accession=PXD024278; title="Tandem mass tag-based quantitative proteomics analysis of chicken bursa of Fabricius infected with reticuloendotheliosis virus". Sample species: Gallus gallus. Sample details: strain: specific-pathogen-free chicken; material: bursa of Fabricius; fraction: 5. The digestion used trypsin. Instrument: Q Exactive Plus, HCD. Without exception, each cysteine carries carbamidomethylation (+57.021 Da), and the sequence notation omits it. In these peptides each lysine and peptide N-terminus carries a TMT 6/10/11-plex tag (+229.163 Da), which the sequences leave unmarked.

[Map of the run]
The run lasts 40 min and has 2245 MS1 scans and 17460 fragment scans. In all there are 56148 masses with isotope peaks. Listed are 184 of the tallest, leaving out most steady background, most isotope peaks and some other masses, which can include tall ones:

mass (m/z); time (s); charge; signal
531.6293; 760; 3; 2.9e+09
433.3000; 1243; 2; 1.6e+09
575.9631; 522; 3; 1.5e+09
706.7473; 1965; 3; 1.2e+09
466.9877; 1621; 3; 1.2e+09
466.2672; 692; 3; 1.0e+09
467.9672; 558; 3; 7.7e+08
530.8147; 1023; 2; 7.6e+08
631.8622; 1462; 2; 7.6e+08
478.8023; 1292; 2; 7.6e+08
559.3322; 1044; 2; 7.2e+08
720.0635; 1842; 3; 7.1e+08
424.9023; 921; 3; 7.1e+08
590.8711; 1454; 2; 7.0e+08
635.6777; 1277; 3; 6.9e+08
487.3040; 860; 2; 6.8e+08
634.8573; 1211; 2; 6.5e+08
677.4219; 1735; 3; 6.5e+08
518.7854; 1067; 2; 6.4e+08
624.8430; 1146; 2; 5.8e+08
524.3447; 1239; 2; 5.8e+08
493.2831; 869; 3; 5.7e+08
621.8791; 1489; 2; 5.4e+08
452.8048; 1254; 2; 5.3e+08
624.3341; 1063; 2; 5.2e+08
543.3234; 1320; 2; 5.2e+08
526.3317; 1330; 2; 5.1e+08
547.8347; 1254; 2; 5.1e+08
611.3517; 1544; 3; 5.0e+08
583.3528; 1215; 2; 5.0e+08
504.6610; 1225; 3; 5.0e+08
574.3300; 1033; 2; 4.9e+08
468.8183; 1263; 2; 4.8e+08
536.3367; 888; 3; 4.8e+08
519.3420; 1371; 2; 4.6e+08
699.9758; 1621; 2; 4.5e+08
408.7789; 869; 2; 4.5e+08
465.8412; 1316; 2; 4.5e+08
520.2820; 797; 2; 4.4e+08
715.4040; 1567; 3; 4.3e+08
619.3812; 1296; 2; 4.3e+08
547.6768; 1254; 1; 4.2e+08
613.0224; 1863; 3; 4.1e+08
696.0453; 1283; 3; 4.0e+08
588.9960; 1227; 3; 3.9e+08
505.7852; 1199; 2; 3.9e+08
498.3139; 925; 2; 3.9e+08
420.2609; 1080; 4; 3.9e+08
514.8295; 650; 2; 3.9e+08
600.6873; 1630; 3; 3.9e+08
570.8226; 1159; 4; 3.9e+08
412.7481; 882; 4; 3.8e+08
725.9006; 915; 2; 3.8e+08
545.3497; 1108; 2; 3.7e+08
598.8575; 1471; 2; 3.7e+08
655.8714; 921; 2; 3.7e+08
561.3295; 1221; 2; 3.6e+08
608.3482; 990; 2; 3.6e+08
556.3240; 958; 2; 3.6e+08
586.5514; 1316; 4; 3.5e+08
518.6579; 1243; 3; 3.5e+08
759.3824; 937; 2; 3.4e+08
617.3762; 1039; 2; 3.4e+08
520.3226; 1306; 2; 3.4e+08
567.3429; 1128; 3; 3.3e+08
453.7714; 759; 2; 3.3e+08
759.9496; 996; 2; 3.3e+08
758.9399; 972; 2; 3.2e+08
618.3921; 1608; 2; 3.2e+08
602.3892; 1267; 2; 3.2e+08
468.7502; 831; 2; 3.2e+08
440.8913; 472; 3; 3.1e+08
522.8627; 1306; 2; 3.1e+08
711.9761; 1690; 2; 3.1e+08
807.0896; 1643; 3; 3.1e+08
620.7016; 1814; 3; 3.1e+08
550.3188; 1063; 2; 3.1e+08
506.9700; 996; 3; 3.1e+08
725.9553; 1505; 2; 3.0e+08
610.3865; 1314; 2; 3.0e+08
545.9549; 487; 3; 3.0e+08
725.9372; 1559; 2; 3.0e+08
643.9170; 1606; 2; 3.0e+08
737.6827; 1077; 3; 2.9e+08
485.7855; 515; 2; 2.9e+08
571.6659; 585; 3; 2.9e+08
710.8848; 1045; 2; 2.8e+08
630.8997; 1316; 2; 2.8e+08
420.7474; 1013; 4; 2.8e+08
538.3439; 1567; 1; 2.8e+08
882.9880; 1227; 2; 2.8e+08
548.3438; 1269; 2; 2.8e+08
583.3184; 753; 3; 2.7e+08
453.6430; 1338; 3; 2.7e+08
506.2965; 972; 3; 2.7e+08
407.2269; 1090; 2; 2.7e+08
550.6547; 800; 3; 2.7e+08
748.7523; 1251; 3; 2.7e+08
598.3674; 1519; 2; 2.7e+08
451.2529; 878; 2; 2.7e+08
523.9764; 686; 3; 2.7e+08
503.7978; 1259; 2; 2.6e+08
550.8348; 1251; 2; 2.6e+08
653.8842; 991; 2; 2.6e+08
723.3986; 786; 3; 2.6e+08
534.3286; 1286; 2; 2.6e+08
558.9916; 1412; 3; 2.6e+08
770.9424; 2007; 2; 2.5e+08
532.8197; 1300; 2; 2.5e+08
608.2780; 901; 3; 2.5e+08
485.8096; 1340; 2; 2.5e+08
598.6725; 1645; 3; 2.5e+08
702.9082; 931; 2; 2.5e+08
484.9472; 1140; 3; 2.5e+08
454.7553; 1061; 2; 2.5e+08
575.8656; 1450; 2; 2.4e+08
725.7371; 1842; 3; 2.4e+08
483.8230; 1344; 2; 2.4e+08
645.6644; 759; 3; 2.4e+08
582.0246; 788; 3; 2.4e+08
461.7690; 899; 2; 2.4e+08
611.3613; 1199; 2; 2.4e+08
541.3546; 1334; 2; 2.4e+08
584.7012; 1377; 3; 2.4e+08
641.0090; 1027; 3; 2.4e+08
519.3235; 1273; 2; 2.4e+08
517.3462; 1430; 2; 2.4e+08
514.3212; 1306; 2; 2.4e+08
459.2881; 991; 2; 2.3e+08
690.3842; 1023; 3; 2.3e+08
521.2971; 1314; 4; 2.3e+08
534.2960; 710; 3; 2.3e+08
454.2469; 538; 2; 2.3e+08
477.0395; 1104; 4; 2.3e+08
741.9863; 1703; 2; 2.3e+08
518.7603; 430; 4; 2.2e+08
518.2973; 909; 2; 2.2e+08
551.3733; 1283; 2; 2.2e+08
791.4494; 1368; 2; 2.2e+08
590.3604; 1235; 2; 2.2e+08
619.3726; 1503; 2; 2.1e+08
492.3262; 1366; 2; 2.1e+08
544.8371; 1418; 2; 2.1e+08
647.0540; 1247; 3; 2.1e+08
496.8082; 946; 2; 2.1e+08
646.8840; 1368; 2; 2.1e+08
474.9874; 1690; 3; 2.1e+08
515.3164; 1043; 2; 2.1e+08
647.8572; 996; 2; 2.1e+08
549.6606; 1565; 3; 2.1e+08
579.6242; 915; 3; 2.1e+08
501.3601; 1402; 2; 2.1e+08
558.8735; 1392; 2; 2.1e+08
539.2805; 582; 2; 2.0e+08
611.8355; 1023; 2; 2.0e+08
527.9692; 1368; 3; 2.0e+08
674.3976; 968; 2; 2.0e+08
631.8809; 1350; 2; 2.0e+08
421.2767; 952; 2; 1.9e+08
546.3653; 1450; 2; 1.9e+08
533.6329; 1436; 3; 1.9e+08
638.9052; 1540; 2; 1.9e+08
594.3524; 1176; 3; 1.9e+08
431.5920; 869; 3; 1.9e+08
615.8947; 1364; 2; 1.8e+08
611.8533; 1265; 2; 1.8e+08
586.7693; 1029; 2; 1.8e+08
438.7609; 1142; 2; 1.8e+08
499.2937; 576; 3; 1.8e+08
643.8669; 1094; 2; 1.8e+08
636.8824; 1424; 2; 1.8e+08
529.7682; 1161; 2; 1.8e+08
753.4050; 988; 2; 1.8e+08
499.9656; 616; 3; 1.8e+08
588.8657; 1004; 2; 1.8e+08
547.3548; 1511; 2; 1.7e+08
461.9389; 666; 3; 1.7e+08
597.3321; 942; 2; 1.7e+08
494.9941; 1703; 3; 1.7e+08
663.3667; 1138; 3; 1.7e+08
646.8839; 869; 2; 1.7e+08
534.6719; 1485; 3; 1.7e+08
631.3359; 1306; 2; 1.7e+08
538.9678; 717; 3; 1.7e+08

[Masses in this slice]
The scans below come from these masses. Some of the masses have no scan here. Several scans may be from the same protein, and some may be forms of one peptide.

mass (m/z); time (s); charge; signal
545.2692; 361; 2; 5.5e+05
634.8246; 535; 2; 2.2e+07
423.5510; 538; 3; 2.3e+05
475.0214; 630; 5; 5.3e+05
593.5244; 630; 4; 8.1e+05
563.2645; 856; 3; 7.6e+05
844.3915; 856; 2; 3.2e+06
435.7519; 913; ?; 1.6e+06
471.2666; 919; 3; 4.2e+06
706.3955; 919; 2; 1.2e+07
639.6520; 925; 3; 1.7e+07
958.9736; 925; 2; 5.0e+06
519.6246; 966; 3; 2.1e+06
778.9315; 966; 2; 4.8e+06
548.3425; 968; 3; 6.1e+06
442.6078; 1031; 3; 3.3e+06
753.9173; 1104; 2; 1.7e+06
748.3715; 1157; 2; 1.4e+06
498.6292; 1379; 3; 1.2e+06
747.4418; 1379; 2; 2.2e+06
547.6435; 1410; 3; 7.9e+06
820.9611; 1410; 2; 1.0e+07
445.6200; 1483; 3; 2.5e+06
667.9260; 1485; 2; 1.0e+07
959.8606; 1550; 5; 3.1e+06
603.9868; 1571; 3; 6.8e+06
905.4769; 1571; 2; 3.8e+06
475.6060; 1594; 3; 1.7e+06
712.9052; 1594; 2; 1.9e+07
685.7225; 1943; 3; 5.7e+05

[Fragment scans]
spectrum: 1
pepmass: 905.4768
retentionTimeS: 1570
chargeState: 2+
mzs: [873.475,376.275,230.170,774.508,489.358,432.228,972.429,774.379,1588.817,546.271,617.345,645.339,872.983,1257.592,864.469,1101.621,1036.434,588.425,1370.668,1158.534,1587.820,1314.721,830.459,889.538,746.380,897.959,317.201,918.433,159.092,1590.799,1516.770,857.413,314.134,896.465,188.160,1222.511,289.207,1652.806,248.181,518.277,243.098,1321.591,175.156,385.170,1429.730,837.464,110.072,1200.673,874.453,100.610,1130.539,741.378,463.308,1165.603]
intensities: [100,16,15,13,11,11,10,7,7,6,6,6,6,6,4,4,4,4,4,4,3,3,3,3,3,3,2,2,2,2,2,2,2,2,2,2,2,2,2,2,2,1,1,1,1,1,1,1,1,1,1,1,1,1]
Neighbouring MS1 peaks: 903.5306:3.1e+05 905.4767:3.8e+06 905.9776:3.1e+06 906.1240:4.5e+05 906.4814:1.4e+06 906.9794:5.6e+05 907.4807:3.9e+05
Shortlist:
1. SN[Deamidated]NVEM[Oxidation]DWVLK (prob. 0.98)
Protein: Heterogeneous nuclear ribonucleoprotein H1 (HNRNPH1, A0A8V0YJ12)
Peaks accounted for: 873.48 is precursor-CH4SO++; 376.28 is y1; 230.17 is whole tag; 774.51 is y4; 489.36 is y2; 432.23 is b2; 774.38 is b5; 546.27 is b3; 617.35 is a4; 645.34 is b4; 1257.59 is b9-CH4SO; 1036.43 is b7; 588.43 is y3; 1370.67 is b10-CH4SO; 1314.72 is y9-CH4SO; 889.54 is y5; 317.20 is b1; 159.09 is immonium W; 857.41 is b6-CH4SO; 896.47 is precursor-H2O++; 1222.51 is b8; 289.21 is a1; 518.28 is a3; 1321.59 is b9; 1200.67 is y8-CH4SO; 1165.60 is y7

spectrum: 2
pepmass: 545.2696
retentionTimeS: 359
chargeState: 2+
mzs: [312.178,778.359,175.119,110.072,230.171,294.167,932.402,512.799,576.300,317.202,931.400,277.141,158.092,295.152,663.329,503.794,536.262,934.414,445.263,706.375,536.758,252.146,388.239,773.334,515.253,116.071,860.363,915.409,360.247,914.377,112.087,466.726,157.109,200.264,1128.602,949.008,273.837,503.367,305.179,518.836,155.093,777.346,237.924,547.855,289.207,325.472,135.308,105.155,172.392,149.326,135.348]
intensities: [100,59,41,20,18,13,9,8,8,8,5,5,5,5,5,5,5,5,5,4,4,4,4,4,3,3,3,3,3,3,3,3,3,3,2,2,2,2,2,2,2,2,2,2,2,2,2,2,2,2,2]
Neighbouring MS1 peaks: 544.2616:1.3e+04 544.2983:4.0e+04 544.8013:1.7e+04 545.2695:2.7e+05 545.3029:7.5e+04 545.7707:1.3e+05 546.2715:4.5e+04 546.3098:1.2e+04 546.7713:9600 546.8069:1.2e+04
Shortlist:
1. SAGMSDHR (prob. 0.99)
Protein: Heterogeneous nuclear ribonucleoprotein H1 (HNRNPH1, A0A8V0YJ12)
Peaks accounted for: 312.18 is y2; 778.36 is b6; 175.12 is y1; 110.07 is immonium H; 230.17 is whole tag; 294.17 is y2-H2O; 576.30 is b4; 317.20 is b1; 158.09 is y1-NH3; 295.15 is y2-NH3; 663.33 is b5; 536.26 is precursor-H2O++; 445.26 is b3; 536.76 is precursor-NH3++; 388.24 is b2; 773.33 is y7; 360.25 is a2; 112.09 is immonium R-NH3; 157.11 is y1-H2O; 289.21 is a1

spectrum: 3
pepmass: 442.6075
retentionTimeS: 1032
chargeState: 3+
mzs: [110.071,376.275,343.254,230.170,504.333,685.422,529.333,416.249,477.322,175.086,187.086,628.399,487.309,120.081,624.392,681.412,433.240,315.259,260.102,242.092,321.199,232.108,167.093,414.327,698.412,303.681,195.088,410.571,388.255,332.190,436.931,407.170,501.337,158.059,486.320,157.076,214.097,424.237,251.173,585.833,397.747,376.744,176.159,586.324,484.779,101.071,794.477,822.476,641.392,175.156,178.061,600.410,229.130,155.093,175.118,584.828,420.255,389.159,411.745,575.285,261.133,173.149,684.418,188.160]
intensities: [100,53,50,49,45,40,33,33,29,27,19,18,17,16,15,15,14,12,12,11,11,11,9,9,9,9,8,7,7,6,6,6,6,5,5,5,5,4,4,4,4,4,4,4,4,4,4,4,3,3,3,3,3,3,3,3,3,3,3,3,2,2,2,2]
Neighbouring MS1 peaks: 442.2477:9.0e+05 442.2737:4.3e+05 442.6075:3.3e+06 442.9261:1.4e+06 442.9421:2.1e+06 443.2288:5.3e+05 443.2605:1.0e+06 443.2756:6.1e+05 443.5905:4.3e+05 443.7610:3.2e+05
Shortlist:
1. WIVGHQK (prob. 0.99)
Protein: CD109 antigen (CD109, A0A8V0X5U5)
Peaks accounted for: 110.07 is immonium H; 376.28 is y1; 230.17 is whole tag; 504.33 is y2; 685.42 is b4; 529.33 is b2; 416.25 is b1; 628.40 is b3; 487.31 is y2-NH3; 321.20 is y3++; 167.09 is internal GH-CO; 698.41 is y4; 195.09 is internal GH; 388.26 is a1; 436.93 is precursor-NH3+++; 501.34 is a2; 486.32 is y2-H2O; 101.07 is immonium Q; 822.48 is b5; 641.39 is y3; 600.41 is a3; 411.75 is b5++

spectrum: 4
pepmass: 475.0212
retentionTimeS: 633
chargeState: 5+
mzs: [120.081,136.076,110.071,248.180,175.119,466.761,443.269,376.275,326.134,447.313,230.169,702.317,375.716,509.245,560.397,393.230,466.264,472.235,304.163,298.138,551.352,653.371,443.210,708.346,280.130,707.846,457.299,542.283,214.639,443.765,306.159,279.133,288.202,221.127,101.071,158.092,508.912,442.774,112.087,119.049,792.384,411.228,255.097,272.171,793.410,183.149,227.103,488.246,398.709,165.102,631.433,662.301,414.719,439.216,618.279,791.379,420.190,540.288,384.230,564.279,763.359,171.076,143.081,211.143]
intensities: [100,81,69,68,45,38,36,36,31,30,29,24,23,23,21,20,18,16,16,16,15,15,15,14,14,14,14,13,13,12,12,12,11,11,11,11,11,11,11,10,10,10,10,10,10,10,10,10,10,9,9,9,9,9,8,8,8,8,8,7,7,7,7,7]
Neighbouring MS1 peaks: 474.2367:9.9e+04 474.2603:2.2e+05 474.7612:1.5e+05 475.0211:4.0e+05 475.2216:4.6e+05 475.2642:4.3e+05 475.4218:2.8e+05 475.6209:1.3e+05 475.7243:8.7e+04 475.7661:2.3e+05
Shortlist:
1. YGDGTSTFQSTTGHCVHMR (prob. 0.90)
Protein: Heterogeneous nuclear ribonucleoprotein H1 (HNRNPH1, A0A8V0YJ12)
Peaks accounted for: 120.08 is immonium F; 136.08 is immonium Y; 110.07 is immonium H; 175.12 is y1; 230.17 is whole tag; 702.32 is y5; 393.23 is b1; 443.21 is y3; 542.28 is y4; 306.16 is y2; 101.07 is immonium Q; 158.09 is y1-NH3; 112.09 is immonium R-NH3; 420.19 is y6++

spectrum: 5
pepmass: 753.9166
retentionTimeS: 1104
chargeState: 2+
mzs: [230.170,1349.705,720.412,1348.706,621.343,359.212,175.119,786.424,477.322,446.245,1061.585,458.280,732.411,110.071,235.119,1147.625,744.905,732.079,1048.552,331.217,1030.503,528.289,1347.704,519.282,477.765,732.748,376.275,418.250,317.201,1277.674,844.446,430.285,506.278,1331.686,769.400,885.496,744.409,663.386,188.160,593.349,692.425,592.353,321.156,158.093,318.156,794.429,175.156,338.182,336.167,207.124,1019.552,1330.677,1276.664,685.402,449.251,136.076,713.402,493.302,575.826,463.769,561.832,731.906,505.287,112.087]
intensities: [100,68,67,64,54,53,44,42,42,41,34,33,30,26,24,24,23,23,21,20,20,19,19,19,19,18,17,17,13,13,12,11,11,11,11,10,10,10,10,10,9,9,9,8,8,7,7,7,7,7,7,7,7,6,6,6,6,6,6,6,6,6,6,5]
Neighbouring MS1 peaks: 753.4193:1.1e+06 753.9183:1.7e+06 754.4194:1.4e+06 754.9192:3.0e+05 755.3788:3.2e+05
Shortlist:
1. EVYVPHTIYR at M+1 (prob. 0.90)
Protein: Dedicator of cytokinesis 8 (DOCK8, A0A8V0Y442)
Peaks accounted for: 230.17 is whole tag; 720.41 is b4; 621.34 is b3; 359.21 is b1; 175.12 is y1; 786.42 is y6; 458.28 is b2; 110.07 is immonium H; 235.12 is internal PH; 1147.63 is y9; 744.91 is precursor-NH3++; 1048.55 is y8; 331.22 is a1; 528.29 is b7++; 519.28 is b7-H2O++; 477.77 is b6++; 430.29 is a2; 769.40 is y6-NH3; 885.50 is y7; 744.41 is precursor-H2O++; 593.35 is a3; 321.16 is y2-NH3; 158.09 is y1-NH3; 318.16 is internal PHT-H2O; 338.18 is y2; 336.17 is internal PHT; 207.12 is internal PH-CO; 449.25 is internal PHTI; 136.08 is immonium Y; 575.83 is b8-H2O++; 112.09 is immonium R-NH3

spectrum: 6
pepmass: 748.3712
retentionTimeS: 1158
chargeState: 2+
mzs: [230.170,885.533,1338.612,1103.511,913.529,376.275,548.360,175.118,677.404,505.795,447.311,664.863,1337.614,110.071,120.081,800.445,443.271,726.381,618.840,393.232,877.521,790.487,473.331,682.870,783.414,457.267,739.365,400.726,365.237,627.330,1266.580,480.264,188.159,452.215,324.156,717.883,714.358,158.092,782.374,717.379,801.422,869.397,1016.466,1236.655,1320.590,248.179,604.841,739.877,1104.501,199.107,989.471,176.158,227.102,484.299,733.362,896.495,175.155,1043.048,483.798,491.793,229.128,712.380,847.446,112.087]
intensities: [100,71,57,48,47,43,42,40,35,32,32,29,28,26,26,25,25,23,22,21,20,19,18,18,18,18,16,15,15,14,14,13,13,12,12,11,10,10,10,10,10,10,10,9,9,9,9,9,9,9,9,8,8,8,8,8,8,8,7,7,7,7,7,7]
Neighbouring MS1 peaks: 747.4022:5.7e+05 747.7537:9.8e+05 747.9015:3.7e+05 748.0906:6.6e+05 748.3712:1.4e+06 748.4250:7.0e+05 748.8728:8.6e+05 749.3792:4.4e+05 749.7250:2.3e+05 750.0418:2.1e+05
Shortlist:
1. YSFSSTSNFAR (prob. 0.99)
Protein: Dedicator of cytokinesis 8 (DOCK8, A0A8V0Y442)
Peaks accounted for: 230.17 is whole tag; 1103.51 is b8; 175.12 is y1; 120.08 is immonium F; 393.23 is b1; 739.37 is precursor-H2O++; 365.24 is a1; 627.33 is b3; 480.26 is b2; 714.36 is b4; 158.09 is y1-NH3; 782.37 is y7; 869.40 is y8; 1016.47 is y9; 989.47 is b7; 229.13 is y2-NH3; 112.09 is immonium R-NH3
Likely interfering peptide: EREVGIPPEQSLETAK (3+), giving 376.28 is y1; 447.31 is y2; 548.36 is y3; 790.49 is y5; 800.45 is b5; 913.53 is b6

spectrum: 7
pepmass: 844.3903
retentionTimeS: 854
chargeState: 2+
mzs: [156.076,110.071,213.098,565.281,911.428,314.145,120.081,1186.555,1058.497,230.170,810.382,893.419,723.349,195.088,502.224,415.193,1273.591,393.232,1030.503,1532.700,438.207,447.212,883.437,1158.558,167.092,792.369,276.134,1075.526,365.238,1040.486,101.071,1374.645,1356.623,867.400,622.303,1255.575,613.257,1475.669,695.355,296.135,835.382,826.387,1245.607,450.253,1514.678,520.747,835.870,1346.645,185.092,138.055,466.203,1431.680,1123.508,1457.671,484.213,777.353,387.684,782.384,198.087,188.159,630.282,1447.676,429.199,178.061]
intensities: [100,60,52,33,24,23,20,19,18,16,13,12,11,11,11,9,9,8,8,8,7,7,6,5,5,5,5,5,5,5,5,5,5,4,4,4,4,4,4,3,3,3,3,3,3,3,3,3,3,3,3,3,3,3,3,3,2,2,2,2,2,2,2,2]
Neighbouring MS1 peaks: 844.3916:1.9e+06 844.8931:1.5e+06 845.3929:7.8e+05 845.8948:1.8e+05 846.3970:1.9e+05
Shortlist:
1. YGDGTSTFQSTTGH (prob. 0.99)
Protein: Heterogeneous nuclear ribonucleoprotein H1 (HNRNPH1, A0A8V0YJ12)
Peaks accounted for: 156.08 is y1; 110.07 is immonium H; 213.10 is y2; 565.28 is b3; 911.43 is b7; 314.15 is y3; 120.08 is immonium F; 1186.56 is b9; 1058.50 is b8; 230.17 is whole tag; 810.38 is b6; 893.42 is b7-H2O; 723.35 is b5; 195.09 is y2-H2O; 502.22 is y5; 415.19 is y4; 1273.59 is b10; 393.23 is b1; 1030.50 is a8; 1532.70 is b13; 883.44 is a7; 1158.56 is a9; 792.37 is b6-H2O; 276.13 is internal FQ; 365.24 is a1; 1040.49 is b8-H2O; 101.07 is immonium Q; 1374.65 is b11; 1356.62 is b11-H2O; 622.30 is b4; 1255.58 is b10-H2O; 613.26 is y6-NH3; 1475.67 is b12; 695.36 is a5; 296.14 is y3-H2O; 835.38 is precursor-H2O++; 450.25 is b2; 835.87 is precursor-NH3++; 1346.65 is a11; 1123.51 is y11; 1457.67 is b12-H2O; 484.21 is y5-H2O; 777.35 is y7; 782.38 is a6; 630.28 is y6

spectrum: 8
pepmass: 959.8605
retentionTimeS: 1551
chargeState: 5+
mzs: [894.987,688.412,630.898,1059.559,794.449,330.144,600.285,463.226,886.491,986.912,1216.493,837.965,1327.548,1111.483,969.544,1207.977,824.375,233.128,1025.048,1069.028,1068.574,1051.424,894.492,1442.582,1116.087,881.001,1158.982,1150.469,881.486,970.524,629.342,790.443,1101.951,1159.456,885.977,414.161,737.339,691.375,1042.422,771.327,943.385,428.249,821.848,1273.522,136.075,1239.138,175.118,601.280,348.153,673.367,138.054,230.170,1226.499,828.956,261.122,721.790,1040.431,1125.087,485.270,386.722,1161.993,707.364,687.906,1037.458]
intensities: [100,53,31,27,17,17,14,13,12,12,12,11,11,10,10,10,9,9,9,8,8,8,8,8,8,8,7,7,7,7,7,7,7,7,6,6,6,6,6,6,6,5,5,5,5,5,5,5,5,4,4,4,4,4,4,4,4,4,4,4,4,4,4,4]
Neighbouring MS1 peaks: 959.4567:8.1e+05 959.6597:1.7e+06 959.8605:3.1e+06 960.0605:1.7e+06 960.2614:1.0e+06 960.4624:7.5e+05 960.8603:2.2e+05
Shortlist:
1. SSISSVLKDPDSNPYSLLDNTESDQTVDTDASESHHSSNR at M+2 (prob. 0.98)
Protein: FMR1 autosomal homolog 1 (FXR1, A0A8V0YXD7)
Peaks accounted for: 894.99 is b13++; 688.41 is b9++; 630.90 is b8++; 1059.56 is b16-H2O++; 794.45 is b11++; 330.14 is internal PYS-H2O; 600.29 is y5; 463.23 is y4; 886.49 is b13-NH3++; 986.91 is y18++; 1216.49 is y22++; 837.97 is b12++; 1327.55 is y12; 1111.48 is y10; 1207.98 is y22-NH3++; 824.38 is y7; 233.13 is internal PY-CO; 1025.05 is b15++; 1068.57 is b16++; 1051.42 is y19++; 1442.58 is y13; 1116.09 is b17-H2O++; 1158.98 is y21++; 1150.47 is y21-NH3++; 790.44 is b6; 1101.95 is y20++; 885.98 is b13-H2O++; 414.16 is internal PDSN; 737.34 is y6; 691.38 is b5; 1042.42 is y19-H2O++; 771.33 is y14++; 943.39 is y17++; 821.85 is y15++; 136.08 is immonium Y; 1239.14 is b19++; 175.12 is y1; 348.15 is internal PYS; 673.37 is b5-H2O; 230.17 is whole tag; 1226.50 is y11; 828.96 is b12-H2O++; 261.12 is internal PY; 721.79 is y13++; 1040.43 is y9; 1125.09 is b17++

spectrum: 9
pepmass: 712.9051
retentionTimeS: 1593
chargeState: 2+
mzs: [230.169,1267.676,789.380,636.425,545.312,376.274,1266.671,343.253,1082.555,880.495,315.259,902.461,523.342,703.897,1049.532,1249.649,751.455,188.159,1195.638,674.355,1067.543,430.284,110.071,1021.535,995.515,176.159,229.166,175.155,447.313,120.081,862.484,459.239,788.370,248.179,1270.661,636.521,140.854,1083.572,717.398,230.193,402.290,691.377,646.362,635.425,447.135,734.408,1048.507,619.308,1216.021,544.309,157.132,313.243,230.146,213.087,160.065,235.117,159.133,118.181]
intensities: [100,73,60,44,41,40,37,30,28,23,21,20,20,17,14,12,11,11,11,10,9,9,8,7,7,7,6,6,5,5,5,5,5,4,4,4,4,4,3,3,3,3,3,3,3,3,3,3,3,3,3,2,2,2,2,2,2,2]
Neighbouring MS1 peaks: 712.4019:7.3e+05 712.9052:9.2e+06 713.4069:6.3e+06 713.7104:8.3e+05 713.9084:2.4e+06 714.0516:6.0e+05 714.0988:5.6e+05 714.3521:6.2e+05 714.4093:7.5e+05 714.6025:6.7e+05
Shortlist:
1. LSDEDLFK (prob. 0.99)
Protein: Dedicator of cytokinesis 8 (DOCK8, A0A8V0Y442)
Peaks accounted for: 230.17 is whole tag; 789.38 is b5; 636.43 is y3; 545.31 is b3; 376.27 is y1; 343.25 is b1; 1082.56 is y7; 880.50 is y5; 315.26 is a1; 902.46 is b6; 523.34 is y2; 703.90 is precursor-H2O++; 1049.53 is b7; 751.46 is y4; 674.36 is b4; 430.28 is b2; 1021.54 is a7; 995.52 is y6; 120.08 is immonium F; 862.48 is y5-H2O; 402.29 is a2; 646.36 is a4; 447.14 is internal SDED

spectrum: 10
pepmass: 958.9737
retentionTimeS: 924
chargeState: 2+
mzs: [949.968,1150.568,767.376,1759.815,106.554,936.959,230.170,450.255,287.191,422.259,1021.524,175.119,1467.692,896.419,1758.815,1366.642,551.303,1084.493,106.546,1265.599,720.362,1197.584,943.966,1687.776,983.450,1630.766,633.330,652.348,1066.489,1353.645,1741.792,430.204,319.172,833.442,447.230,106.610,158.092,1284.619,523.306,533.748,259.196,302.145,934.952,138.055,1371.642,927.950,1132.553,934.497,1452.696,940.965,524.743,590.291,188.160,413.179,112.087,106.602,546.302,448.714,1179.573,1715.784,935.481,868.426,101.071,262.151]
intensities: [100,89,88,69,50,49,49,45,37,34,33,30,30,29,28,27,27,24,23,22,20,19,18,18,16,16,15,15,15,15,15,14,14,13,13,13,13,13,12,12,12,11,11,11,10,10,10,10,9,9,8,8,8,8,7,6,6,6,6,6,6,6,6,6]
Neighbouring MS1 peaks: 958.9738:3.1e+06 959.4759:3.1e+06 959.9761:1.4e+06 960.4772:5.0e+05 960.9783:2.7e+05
Shortlist:
1. GYTTDESTLSSVQGSR (prob. 0.99)
Protein: FMR1 autosomal homolog 1 (FXR1, A0A8V0YXD7)
Peaks accounted for: 949.97 is precursor-H2O++; 1150.57 is y11; 767.38 is b5; 230.17 is whole tag; 450.26 is b2; 287.19 is b1; 422.26 is a2; 1021.52 is y10; 175.12 is y1; 1467.69 is y14; 896.42 is b6; 1366.64 is y13; 551.30 is b3; 1084.49 is b8; 1265.60 is y12; 720.36 is y7; 1197.58 is b9; 983.45 is b7; 1630.77 is y15; 633.33 is y6; 652.35 is b4; 1066.49 is b8-H2O; 1353.65 is b11-H2O; 430.20 is y4-NH3; 319.17 is y3; 833.44 is y8; 447.23 is y4; 158.09 is y1-NH3; 1284.62 is b10; 523.31 is a3; 259.20 is a1; 302.15 is y3-NH3; 1371.64 is b11; 1132.55 is y11-H2O; 934.50 is y9; 1452.70 is b12-H2O; 112.09 is immonium R-NH3; 546.30 is y5; 1179.57 is b9-H2O; 868.43 is a6; 101.07 is immonium Q; 262.15 is y2

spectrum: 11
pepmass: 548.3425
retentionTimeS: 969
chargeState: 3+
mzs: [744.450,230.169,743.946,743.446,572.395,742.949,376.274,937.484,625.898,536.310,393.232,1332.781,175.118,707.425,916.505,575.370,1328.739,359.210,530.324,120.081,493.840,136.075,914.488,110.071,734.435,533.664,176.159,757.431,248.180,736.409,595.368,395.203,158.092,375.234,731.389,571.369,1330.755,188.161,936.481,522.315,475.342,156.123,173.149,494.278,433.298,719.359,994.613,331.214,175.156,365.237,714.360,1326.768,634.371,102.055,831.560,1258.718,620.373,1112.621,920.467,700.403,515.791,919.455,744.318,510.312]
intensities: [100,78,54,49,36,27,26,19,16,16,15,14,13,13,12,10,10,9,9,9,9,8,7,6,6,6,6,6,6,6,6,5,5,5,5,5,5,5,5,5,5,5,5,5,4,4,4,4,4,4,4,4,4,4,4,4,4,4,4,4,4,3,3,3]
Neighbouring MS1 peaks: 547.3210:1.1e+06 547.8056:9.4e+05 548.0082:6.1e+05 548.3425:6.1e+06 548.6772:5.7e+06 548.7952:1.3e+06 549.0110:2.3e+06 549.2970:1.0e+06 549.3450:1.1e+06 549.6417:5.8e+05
Shortlist:
1. YTYGKPVK (prob. 0.99)
Protein: CD109 antigen (CD109, A0A8V0X5U5)
Peaks accounted for: 230.17 is whole tag; 572.40 is y3; 376.27 is y1; 625.90 is y7++; 536.31 is b5++; 393.23 is b1; 575.37 is y6++; 493.84 is y5++; 136.08 is immonium Y; 475.34 is y2; 494.28 is b2; 365.24 is a1; 714.36 is b4; 634.37 is b7++

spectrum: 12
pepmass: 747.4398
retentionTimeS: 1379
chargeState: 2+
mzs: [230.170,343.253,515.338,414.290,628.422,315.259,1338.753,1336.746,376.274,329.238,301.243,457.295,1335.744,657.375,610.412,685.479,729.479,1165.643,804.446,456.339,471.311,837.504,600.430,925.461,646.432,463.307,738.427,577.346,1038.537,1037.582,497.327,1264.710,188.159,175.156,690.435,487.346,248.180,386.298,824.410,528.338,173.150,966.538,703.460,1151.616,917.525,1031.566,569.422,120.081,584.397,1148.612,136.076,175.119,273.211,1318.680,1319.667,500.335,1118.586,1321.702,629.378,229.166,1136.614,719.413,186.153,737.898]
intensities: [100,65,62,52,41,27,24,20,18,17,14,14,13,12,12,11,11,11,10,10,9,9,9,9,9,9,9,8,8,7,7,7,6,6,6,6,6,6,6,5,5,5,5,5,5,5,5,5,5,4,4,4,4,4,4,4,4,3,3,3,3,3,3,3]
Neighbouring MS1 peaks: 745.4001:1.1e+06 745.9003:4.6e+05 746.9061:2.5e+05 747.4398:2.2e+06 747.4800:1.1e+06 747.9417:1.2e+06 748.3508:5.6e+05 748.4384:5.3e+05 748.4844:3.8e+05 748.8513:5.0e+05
Shortlist:
1. VQAEFLNSK (prob. 0.99)
Protein: CD109 antigen (CD109, A0A8V0X5U5)
Peaks accounted for: 230.17 is whole tag; 376.27 is y1; 329.24 is b1; 301.24 is a1; 457.30 is b2; 657.38 is b4; 1165.64 is y8; 804.45 is b5; 837.50 is y5; 463.31 is y2; 738.43 is precursor-H2O++; 577.35 is y3; 1037.58 is y7; 690.44 is y4; 528.34 is b3; 966.54 is y6; 917.53 is b6; 1031.57 is b7; 120.08 is immonium F; 1148.61 is y8-NH3; 500.34 is a3; 1118.59 is b8; 629.38 is a4

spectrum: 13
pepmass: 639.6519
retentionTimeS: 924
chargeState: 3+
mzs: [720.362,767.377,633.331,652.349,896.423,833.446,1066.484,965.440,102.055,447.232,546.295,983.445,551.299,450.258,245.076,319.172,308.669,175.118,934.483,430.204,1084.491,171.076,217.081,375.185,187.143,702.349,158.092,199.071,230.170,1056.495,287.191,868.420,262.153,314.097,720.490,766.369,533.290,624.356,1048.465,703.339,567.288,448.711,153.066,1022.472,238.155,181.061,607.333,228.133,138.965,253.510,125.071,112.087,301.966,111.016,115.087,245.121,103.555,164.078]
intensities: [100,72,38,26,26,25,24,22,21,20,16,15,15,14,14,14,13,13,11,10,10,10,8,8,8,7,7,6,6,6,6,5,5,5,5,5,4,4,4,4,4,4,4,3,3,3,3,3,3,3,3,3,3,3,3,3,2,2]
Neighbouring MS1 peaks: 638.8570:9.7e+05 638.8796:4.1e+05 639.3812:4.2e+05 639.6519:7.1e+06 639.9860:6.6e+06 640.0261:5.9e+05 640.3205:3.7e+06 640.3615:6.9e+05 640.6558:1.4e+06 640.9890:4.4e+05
The same neutral mass as scan 10, at another charge and at about the same time. The peaks in common include scan 10's y2, y3, y4, y5, y6, y7, y8 and y9.
Shortlist:
1. GYTTDESTLSSVQGSR (prob. 0.99)
Protein: FMR1 autosomal homolog 1 (FXR1, A0A8V0YXD7)
Peaks accounted for: 720.36 is y7; 767.38 is b5; 633.33 is y6; 652.35 is b4; 896.42 is b6; 833.45 is y8; 1066.48 is b8-H2O; 965.44 is b7-H2O; 102.06 is immonium E; 447.23 is y4; 546.30 is y5; 983.45 is b7; 551.30 is b3; 450.26 is b2; 245.08 is internal DE; 319.17 is y3; 175.12 is y1; 934.48 is y9; 430.20 is y4-NH3; 1084.49 is b8; 217.08 is internal TD; 702.35 is y7-H2O; 158.09 is y1-NH3; 199.07 is internal TD-H2O; 230.17 is whole tag; 287.19 is b1; 868.42 is a6; 262.15 is y2; 533.29 is b3-H2O; 624.36 is a4; 703.34 is y7-NH3; 228.13 is internal VQ; 112.09 is immonium R-NH3; 245.12 is y2-NH3

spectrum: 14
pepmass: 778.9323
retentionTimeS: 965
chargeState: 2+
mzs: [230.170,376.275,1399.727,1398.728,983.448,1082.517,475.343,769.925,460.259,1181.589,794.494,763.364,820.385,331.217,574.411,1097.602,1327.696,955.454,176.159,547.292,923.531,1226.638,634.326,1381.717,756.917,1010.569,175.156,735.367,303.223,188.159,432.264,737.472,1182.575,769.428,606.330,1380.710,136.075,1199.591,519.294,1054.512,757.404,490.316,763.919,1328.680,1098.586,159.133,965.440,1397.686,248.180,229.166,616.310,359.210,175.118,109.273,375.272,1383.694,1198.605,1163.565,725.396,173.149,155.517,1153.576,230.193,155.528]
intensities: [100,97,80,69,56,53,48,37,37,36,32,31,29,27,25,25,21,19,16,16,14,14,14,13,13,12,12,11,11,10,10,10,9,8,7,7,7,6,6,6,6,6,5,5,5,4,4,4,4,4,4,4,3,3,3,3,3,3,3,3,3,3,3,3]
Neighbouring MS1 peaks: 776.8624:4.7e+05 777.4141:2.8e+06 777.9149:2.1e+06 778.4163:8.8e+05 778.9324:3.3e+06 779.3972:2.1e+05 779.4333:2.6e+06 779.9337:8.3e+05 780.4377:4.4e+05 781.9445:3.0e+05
Shortlist:
1. TESSEGYVVK (prob. 0.99)
Protein: Heterogeneous nuclear ribonucleoprotein H1 (HNRNPH1, A0A8V0YJ12)
Peaks accounted for: 230.17 is whole tag; 376.28 is y1; 983.45 is b7; 1082.52 is b8; 475.34 is y2; 769.93 is precursor-H2O++; 460.26 is b2; 1181.59 is b9; 794.49 is y5; 763.36 is b5; 820.39 is b6; 331.22 is b1; 574.41 is y3; 1097.60 is y8; 955.45 is a7; 547.29 is b3; 923.53 is y6; 1226.64 is y9; 634.33 is b4; 1010.57 is y7; 735.37 is a5; 303.22 is a1; 432.26 is a2; 737.47 is y4; 606.33 is a4; 136.08 is immonium Y; 519.29 is a3; 965.44 is b7-H2O; 616.31 is b4-H2O; 1163.57 is b9-H2O

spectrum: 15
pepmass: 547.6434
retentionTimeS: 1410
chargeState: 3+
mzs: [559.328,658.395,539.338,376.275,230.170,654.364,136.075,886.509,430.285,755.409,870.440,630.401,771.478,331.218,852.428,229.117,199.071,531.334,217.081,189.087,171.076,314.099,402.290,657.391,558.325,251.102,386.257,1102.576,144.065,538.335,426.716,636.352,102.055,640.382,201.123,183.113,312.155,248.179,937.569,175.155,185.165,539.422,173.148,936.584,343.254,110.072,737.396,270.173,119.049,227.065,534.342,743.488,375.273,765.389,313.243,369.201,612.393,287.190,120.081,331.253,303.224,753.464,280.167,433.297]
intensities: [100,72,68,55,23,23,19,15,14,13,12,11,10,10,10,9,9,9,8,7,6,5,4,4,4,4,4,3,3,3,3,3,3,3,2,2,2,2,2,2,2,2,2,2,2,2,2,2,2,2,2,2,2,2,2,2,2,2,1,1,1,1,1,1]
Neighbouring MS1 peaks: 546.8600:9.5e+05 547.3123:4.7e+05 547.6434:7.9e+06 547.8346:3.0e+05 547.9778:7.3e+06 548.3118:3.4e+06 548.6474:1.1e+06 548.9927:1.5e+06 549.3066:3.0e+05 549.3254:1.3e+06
Shortlist:
1. TVEVLDTDYK (prob. 0.99)
Protein: Extracellular fatty acid-binding protein (EXFABP, P21760)
Peaks accounted for: 559.33 is b3; 658.40 is b4; 539.34 is y2; 376.28 is y1; 230.17 is whole tag; 654.36 is y3; 136.08 is immonium Y; 886.51 is b6; 430.29 is b2; 755.41 is y4; 870.44 is y5; 630.40 is a4; 771.48 is b5; 331.22 is b1; 852.43 is y5-H2O; 229.12 is internal VE; 199.07 is internal DT-H2O; 531.33 is a3; 217.08 is internal DT; 189.09 is internal DT-CO; 402.29 is a2; 1102.58 is b8; 426.72 is y5-H2O++; 636.35 is y3-H2O; 102.06 is immonium E; 640.38 is b4-H2O; 201.12 is internal VE-CO; 737.40 is y4-H2O; 270.17 is y2++; 743.49 is a5; 369.20 is y4-H2O++; 303.22 is a1; 753.46 is b5-H2O

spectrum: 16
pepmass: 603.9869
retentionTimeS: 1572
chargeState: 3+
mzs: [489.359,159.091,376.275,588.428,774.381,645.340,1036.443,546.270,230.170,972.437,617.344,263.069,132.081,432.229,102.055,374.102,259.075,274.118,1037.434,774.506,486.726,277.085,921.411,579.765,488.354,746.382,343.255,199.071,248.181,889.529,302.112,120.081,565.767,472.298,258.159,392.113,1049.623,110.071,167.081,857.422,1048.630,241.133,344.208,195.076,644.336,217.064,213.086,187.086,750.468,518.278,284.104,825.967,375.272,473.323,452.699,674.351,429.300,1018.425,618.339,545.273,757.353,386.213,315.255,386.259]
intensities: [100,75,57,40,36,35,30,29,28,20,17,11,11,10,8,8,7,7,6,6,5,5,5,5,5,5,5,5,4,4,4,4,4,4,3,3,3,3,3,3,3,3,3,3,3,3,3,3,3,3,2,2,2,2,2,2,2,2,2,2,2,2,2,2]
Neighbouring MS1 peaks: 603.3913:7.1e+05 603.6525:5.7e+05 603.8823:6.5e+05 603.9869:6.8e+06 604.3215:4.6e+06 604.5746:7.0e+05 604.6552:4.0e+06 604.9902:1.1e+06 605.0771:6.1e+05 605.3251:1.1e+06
The same neutral mass as scan 1, in a different charge state and at about the same time. Recurring here: that scan's b4, b5, b7, y1, y2, y3, y4 and y5.
Shortlist:
1. SN[Deamidated]NVEM[Oxidation]DWVLK (prob. 0.95)
Protein: Heterogeneous nuclear ribonucleoprotein H1 (HNRNPH1, A0A8V0YJ12)
Peaks accounted for: 489.36 is y2; 159.09 is immonium W; 376.28 is y1; 588.43 is y3; 774.38 is b5; 645.34 is b4; 1036.44 is b7; 546.27 is b3; 230.17 is whole tag; 617.34 is a4; 263.07 is internal M[Oxidation]D; 432.23 is b2; 102.06 is immonium E; 374.10 is internal EM[Oxidation]D-H2O; 259.08 is internal EM[Oxidation]-H2O; 274.12 is internal DW-CO; 774.51 is y4; 277.09 is internal EM[Oxidation]; 921.41 is b6; 746.38 is a5; 889.53 is y5; 302.11 is internal DW; 392.11 is internal EM[Oxidation]D; 857.42 is b6-CH4SO; 518.28 is a3; 1018.43 is b7-H2O; 757.35 is b5-NH3

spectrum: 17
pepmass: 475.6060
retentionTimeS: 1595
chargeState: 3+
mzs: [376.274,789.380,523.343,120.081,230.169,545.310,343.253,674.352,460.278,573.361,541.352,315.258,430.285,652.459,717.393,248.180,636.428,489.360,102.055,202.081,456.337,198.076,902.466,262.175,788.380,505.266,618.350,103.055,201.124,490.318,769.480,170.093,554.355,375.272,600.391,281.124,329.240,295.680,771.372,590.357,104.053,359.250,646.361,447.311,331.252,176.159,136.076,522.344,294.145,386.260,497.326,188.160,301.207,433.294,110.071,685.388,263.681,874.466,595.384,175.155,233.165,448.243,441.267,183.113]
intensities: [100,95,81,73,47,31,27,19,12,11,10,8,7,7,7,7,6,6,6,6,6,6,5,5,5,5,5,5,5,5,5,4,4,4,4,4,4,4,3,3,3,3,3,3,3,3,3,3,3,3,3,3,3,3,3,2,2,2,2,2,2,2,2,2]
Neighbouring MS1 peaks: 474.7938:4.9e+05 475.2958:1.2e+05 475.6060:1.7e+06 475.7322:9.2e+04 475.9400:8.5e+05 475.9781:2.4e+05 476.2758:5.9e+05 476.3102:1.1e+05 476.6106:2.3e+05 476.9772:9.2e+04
The same neutral mass as scan 9, in a different charge state and at about the same time. The peaks in common include scan 9's b2, b3, b4, b5, b6, y1, y2 and y3.
Shortlist:
1. LSDEDLFK (prob. 0.99)
Protein: Dedicator of cytokinesis 8 (DOCK8, A0A8V0Y442)
Peaks accounted for: 376.27 is y1; 789.38 is b5; 523.34 is y2; 120.08 is immonium F; 230.17 is whole tag; 545.31 is b3; 343.25 is b1; 674.35 is b4; 315.26 is a1; 430.29 is b2; 636.43 is y3; 102.06 is immonium E; 902.47 is b6; 262.18 is y2++; 771.37 is b5-H2O; 359.25 is y1-NH3; 646.36 is a4; 874.47 is a6

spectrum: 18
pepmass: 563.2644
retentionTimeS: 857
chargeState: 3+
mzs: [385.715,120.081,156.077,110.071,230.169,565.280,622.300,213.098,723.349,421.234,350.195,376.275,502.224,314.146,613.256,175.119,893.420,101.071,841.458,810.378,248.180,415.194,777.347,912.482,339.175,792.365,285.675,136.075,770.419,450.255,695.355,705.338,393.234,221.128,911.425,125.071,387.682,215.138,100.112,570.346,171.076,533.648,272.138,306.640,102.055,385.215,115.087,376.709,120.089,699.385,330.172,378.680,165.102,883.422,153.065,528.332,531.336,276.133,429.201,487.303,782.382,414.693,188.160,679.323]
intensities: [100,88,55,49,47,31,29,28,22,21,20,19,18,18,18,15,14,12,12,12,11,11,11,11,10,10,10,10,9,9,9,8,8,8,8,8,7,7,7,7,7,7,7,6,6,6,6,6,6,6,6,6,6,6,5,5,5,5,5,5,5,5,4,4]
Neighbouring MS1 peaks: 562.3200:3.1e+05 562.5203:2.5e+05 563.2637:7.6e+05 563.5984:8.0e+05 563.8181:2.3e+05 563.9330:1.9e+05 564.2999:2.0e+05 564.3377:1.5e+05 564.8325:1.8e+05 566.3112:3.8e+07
Same neutral mass as scan 7, in a different charge state and at about the same time. The peaks in common include that scan's b6, b7, y1, y2, y3, y4, y5 and y7.
Shortlist:
1. YGDGTSTFQSTTGH (prob. 0.99)
Protein: Heterogeneous nuclear ribonucleoprotein H1 (HNRNPH1, A0A8V0YJ12)
Peaks accounted for: 120.08 is immonium F; 156.08 is y1; 110.07 is immonium H; 230.17 is whole tag; 565.28 is b3; 622.30 is b4; 213.10 is y2; 723.35 is b5; 502.22 is y5; 314.15 is y3; 613.26 is y6-NH3; 893.42 is b7-H2O; 101.07 is immonium Q; 810.38 is b6; 415.19 is y4; 777.35 is y7; 792.37 is b6-H2O; 136.08 is immonium Y; 450.26 is b2; 695.36 is a5; 705.34 is b5-H2O; 393.23 is b1; 911.43 is b7; 306.64 is y6-H2O++; 276.13 is internal FQ; 782.38 is a6

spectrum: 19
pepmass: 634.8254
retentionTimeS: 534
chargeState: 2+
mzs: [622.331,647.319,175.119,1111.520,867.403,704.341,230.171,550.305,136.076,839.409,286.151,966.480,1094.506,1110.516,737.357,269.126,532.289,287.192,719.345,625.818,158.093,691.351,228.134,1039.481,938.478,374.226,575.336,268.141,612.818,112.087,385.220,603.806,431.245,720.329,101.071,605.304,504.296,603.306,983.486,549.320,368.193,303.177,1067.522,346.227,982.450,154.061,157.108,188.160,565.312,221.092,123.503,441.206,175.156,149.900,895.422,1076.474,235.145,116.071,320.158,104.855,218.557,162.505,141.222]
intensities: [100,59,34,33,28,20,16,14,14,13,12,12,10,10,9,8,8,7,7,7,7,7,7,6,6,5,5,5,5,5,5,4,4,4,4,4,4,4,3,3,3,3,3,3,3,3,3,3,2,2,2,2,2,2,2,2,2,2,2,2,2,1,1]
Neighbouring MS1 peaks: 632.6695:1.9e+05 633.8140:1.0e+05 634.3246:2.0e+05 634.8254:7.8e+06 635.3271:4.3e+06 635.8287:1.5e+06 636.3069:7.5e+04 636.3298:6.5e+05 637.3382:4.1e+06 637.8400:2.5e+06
Shortlist:
1. GSGTN[Deamidated]GYVQR (prob. 0.99)
Protein: CWF21 domain-containing protein (A0A8V0X3G7)
Peaks accounted for: 622.33 is y5; 647.32 is b5; 175.12 is y1; 867.40 is b7; 704.34 is b6; 230.17 is whole tag; 136.08 is immonium Y; 839.41 is a7; 286.15 is y2-NH3; 966.48 is b8; 737.36 is y6; 532.29 is b4; 287.19 is b1; 625.82 is precursor-H2O++; 158.09 is y1-NH3; 228.13 is internal VQ; 938.48 is a8; 374.23 is b2; 112.09 is immonium R-NH3; 385.22 is y3-NH3; 431.25 is b3; 720.33 is y6-NH3; 101.07 is immonium Q; 605.30 is y5-NH3; 504.30 is a4; 303.18 is y2; 346.23 is a2; 982.45 is y9; 157.11 is y1-H2O; 565.31 is y4; 221.09 is internal GY; 895.42 is y8; 320.16 is internal GYV

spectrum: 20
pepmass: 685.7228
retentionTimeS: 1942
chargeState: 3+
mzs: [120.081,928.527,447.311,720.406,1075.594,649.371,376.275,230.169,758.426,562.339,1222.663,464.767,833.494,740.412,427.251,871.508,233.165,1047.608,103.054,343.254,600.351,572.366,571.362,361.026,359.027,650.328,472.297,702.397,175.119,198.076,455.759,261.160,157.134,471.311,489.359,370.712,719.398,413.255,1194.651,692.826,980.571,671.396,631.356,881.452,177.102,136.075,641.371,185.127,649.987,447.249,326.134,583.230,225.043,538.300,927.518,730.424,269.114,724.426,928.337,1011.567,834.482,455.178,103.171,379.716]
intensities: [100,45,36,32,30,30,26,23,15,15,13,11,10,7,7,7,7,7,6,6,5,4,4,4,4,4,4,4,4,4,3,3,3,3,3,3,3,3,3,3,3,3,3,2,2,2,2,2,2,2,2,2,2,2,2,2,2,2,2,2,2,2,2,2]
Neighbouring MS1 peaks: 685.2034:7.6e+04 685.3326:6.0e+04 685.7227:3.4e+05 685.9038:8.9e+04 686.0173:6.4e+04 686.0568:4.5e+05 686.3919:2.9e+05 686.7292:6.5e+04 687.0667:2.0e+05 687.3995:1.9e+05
Shortlist:
1. IQEGTLGFFIASDAK (prob. 0.99)
Protein: Calcium-activated potassium channel subunit alpha-1 (KCNMA1, Q8AYS8)
Peaks accounted for: 120.08 is immonium F; 928.53 is b7; 447.31 is y2; 720.41 is y5; 1075.59 is b8; 649.37 is y4; 376.28 is y1; 230.17 is whole tag; 758.43 is b5; 562.34 is y3; 1222.66 is b9; 833.49 is y6; 740.41 is b5-H2O; 871.51 is b6; 233.17 is internal FI-CO; 343.25 is b1; 600.35 is b3; 702.40 is y5-H2O; 261.16 is internal FI; 157.13 is internal IA-CO; 471.31 is b2; 719.40 is y12-H2O++; 631.36 is y4-H2O; 185.13 is internal IA; 730.42 is a5

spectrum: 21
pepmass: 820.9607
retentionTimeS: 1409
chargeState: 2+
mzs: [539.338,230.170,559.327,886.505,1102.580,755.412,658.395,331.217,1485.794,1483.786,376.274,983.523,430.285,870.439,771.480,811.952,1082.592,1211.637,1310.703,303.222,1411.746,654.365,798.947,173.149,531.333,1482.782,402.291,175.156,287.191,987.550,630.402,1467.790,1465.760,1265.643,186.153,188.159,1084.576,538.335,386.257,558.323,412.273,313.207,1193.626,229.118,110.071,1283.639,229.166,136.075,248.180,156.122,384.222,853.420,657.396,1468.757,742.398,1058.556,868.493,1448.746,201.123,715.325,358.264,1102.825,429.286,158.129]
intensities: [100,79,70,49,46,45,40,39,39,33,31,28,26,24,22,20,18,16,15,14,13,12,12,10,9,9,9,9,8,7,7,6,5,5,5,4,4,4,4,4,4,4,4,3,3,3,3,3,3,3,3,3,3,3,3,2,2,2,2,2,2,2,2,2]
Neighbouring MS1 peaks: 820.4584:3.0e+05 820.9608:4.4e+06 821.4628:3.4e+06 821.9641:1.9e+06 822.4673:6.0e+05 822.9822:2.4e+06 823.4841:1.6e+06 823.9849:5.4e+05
The same neutral mass as scan 15, at another charge and at about the same time. Shared peaks include that scan's b5, b6, b8, y1, y2, y3, y4 and y5.
Shortlist:
1. TVEVLDTDYK (prob. 0.99)
Protein: Extracellular fatty acid-binding protein (EXFABP, P21760)
Peaks accounted for: 539.34 is y2; 230.17 is whole tag; 559.33 is b3; 886.51 is b6; 1102.58 is b8; 755.41 is y4; 658.40 is b4; 331.22 is b1; 376.27 is y1; 983.52 is y6; 430.29 is b2; 870.44 is y5; 771.48 is b5; 811.95 is precursor-H2O++; 1082.59 is y7; 1211.64 is y8; 1310.70 is y9; 303.22 is a1; 654.37 is y3; 531.33 is a3; 402.29 is a2; 987.55 is b7; 630.40 is a4; 1265.64 is b9; 1084.58 is b8-H2O; 412.27 is b2-H2O; 1193.63 is y8-H2O; 229.12 is internal VE; 136.08 is immonium Y; 853.42 is y5-NH3; 868.49 is b6-H2O; 201.12 is internal VE-CO; 358.26 is y1-H2O

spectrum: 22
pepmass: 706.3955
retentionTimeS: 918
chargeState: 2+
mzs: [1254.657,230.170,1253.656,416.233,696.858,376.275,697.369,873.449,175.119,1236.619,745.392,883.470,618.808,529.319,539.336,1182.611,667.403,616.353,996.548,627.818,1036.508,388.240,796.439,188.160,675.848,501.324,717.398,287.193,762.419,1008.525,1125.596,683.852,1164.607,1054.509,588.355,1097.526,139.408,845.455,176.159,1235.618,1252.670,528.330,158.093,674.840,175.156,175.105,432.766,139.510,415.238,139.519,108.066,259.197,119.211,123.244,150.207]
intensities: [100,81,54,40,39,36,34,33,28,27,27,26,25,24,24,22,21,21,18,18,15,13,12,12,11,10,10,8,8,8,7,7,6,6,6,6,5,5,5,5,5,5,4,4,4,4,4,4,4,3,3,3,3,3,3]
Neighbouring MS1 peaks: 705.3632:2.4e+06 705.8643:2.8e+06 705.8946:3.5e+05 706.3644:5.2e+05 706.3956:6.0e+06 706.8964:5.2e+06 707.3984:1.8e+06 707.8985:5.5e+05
Shortlist:
1. GELSEQYK (prob. 0.99)
Protein: Dedicator of cytokinesis 8 (DOCK8, A0A8V0Y442)
Peaks accounted for: 230.17 is whole tag; 416.23 is b2; 376.28 is y1; 873.45 is b6; 745.39 is b5; 883.47 is y5; 529.32 is b3; 539.34 is y2; 667.40 is y3; 616.35 is b4; 996.55 is y6; 1036.51 is b7; 388.24 is a2; 796.44 is y4; 501.32 is a3; 717.40 is a5; 287.19 is b1; 1125.60 is y7; 588.36 is a4; 845.46 is a6; 259.20 is a1

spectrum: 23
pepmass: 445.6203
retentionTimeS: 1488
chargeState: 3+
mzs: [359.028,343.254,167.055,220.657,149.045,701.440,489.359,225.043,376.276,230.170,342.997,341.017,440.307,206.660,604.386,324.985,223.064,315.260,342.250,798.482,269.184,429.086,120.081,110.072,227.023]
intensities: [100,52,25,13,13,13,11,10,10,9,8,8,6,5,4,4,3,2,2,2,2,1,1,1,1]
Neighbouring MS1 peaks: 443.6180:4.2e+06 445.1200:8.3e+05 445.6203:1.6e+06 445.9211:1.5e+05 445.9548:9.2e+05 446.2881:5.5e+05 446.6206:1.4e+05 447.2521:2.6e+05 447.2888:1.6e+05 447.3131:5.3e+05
Shortlist:
1. LPPPPDIK (prob. 0.99)
Protein: FMR1 autosomal homolog 1 (FXR1, A0A8V0YXD7)
Peaks accounted for: 343.25 is b1; 701.44 is y4; 489.36 is y2; 376.28 is y1; 230.17 is whole tag; 440.31 is b2; 604.39 is y3; 315.26 is a1

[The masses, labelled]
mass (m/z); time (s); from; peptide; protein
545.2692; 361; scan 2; SAGMSDHR; HNRNPH1
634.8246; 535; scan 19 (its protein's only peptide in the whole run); GSGTN[Deamidated]GYVQR; CWF21 domain-containing protein (A0A8V0X3G7) (rests on one peptide)
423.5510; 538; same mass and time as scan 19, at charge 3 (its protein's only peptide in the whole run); GSGTN[Deamidated]GYVQR; CWF21 domain-containing protein (A0A8V0X3G7) (rests on one peptide)
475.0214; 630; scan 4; YGDGTSTFQSTTGHCVHMR; HNRNPH1
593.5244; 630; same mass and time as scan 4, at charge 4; YGDGTSTFQSTTGHCVHMR; HNRNPH1
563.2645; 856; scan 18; YGDGTSTFQSTTGH; HNRNPH1
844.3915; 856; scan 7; YGDGTSTFQSTTGH; HNRNPH1
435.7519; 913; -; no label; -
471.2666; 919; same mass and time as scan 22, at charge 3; GELSEQYK; DOCK8
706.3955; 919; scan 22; GELSEQYK; DOCK8
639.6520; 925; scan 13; GYTTDESTLSSVQGSR; FXR1
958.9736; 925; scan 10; GYTTDESTLSSVQGSR; FXR1
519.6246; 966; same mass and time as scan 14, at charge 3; TESSEGYVVK; HNRNPH1
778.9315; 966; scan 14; TESSEGYVVK; HNRNPH1
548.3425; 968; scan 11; YTYGKPVK; CD109
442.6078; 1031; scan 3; WIVGHQK; CD109
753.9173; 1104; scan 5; EVYVPHTIYR at M+1; DOCK8
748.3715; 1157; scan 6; YSFSSTSNFAR; DOCK8
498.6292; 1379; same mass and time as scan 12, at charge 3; VQAEFLNSK; CD109
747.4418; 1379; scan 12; VQAEFLNSK; CD109
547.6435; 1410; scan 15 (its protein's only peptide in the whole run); TVEVLDTDYK; EXFABP (rests on one peptide)
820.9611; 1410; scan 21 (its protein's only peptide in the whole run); TVEVLDTDYK; EXFABP (rests on one peptide)
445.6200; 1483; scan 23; LPPPPDIK; FXR1
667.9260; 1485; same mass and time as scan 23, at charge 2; LPPPPDIK; FXR1
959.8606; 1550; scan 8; SSISSVLKDPDSNPYSLLDNTESDQTVDTDASESHHSSNR at M+2; FXR1
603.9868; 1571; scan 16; SN[Deamidated]NVEM[Oxidation]DWVLK; HNRNPH1
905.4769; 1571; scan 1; SN[Deamidated]NVEM[Oxidation]DWVLK; HNRNPH1
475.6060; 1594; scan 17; LSDEDLFK; DOCK8
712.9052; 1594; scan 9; LSDEDLFK; DOCK8
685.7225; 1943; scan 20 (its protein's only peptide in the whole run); IQEGTLGFFIASDAK; KCNMA1 (rests on one peptide)

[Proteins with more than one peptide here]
- Scans 1, 2, 4, 7, 14, 16 and 18: 5 peptides of Heterogeneous nuclear ribonucleoprotein H1 (HNRNPH1, A0A8V0YJ12). These scans cover residues 55-64, 138-148 and 320-346 of its 528 residues.
- Scans 3, 11 and 12: 3 peptides of CD109 antigen (CD109, A0A8V0X5U5). These scans cover residues 248-255, 440-448 and 1011-1017 of its 1446 residues.
- Scans 5, 6, 9, 17 and 22: 4 peptides of Dedicator of cytokinesis 8 (DOCK8, A0A8V0Y442). These scans cover residues 480-487, 552-561, 1542-1552 and 1913-1920 of its 2104 residues.
- Scans 8, 10, 13 and 23: 3 peptides of FMR1 autosomal homolog 1 (FXR1, A0A8V0YXD7). These scans cover residues 49-56, 395-410 and 492-531 of its 677 residues.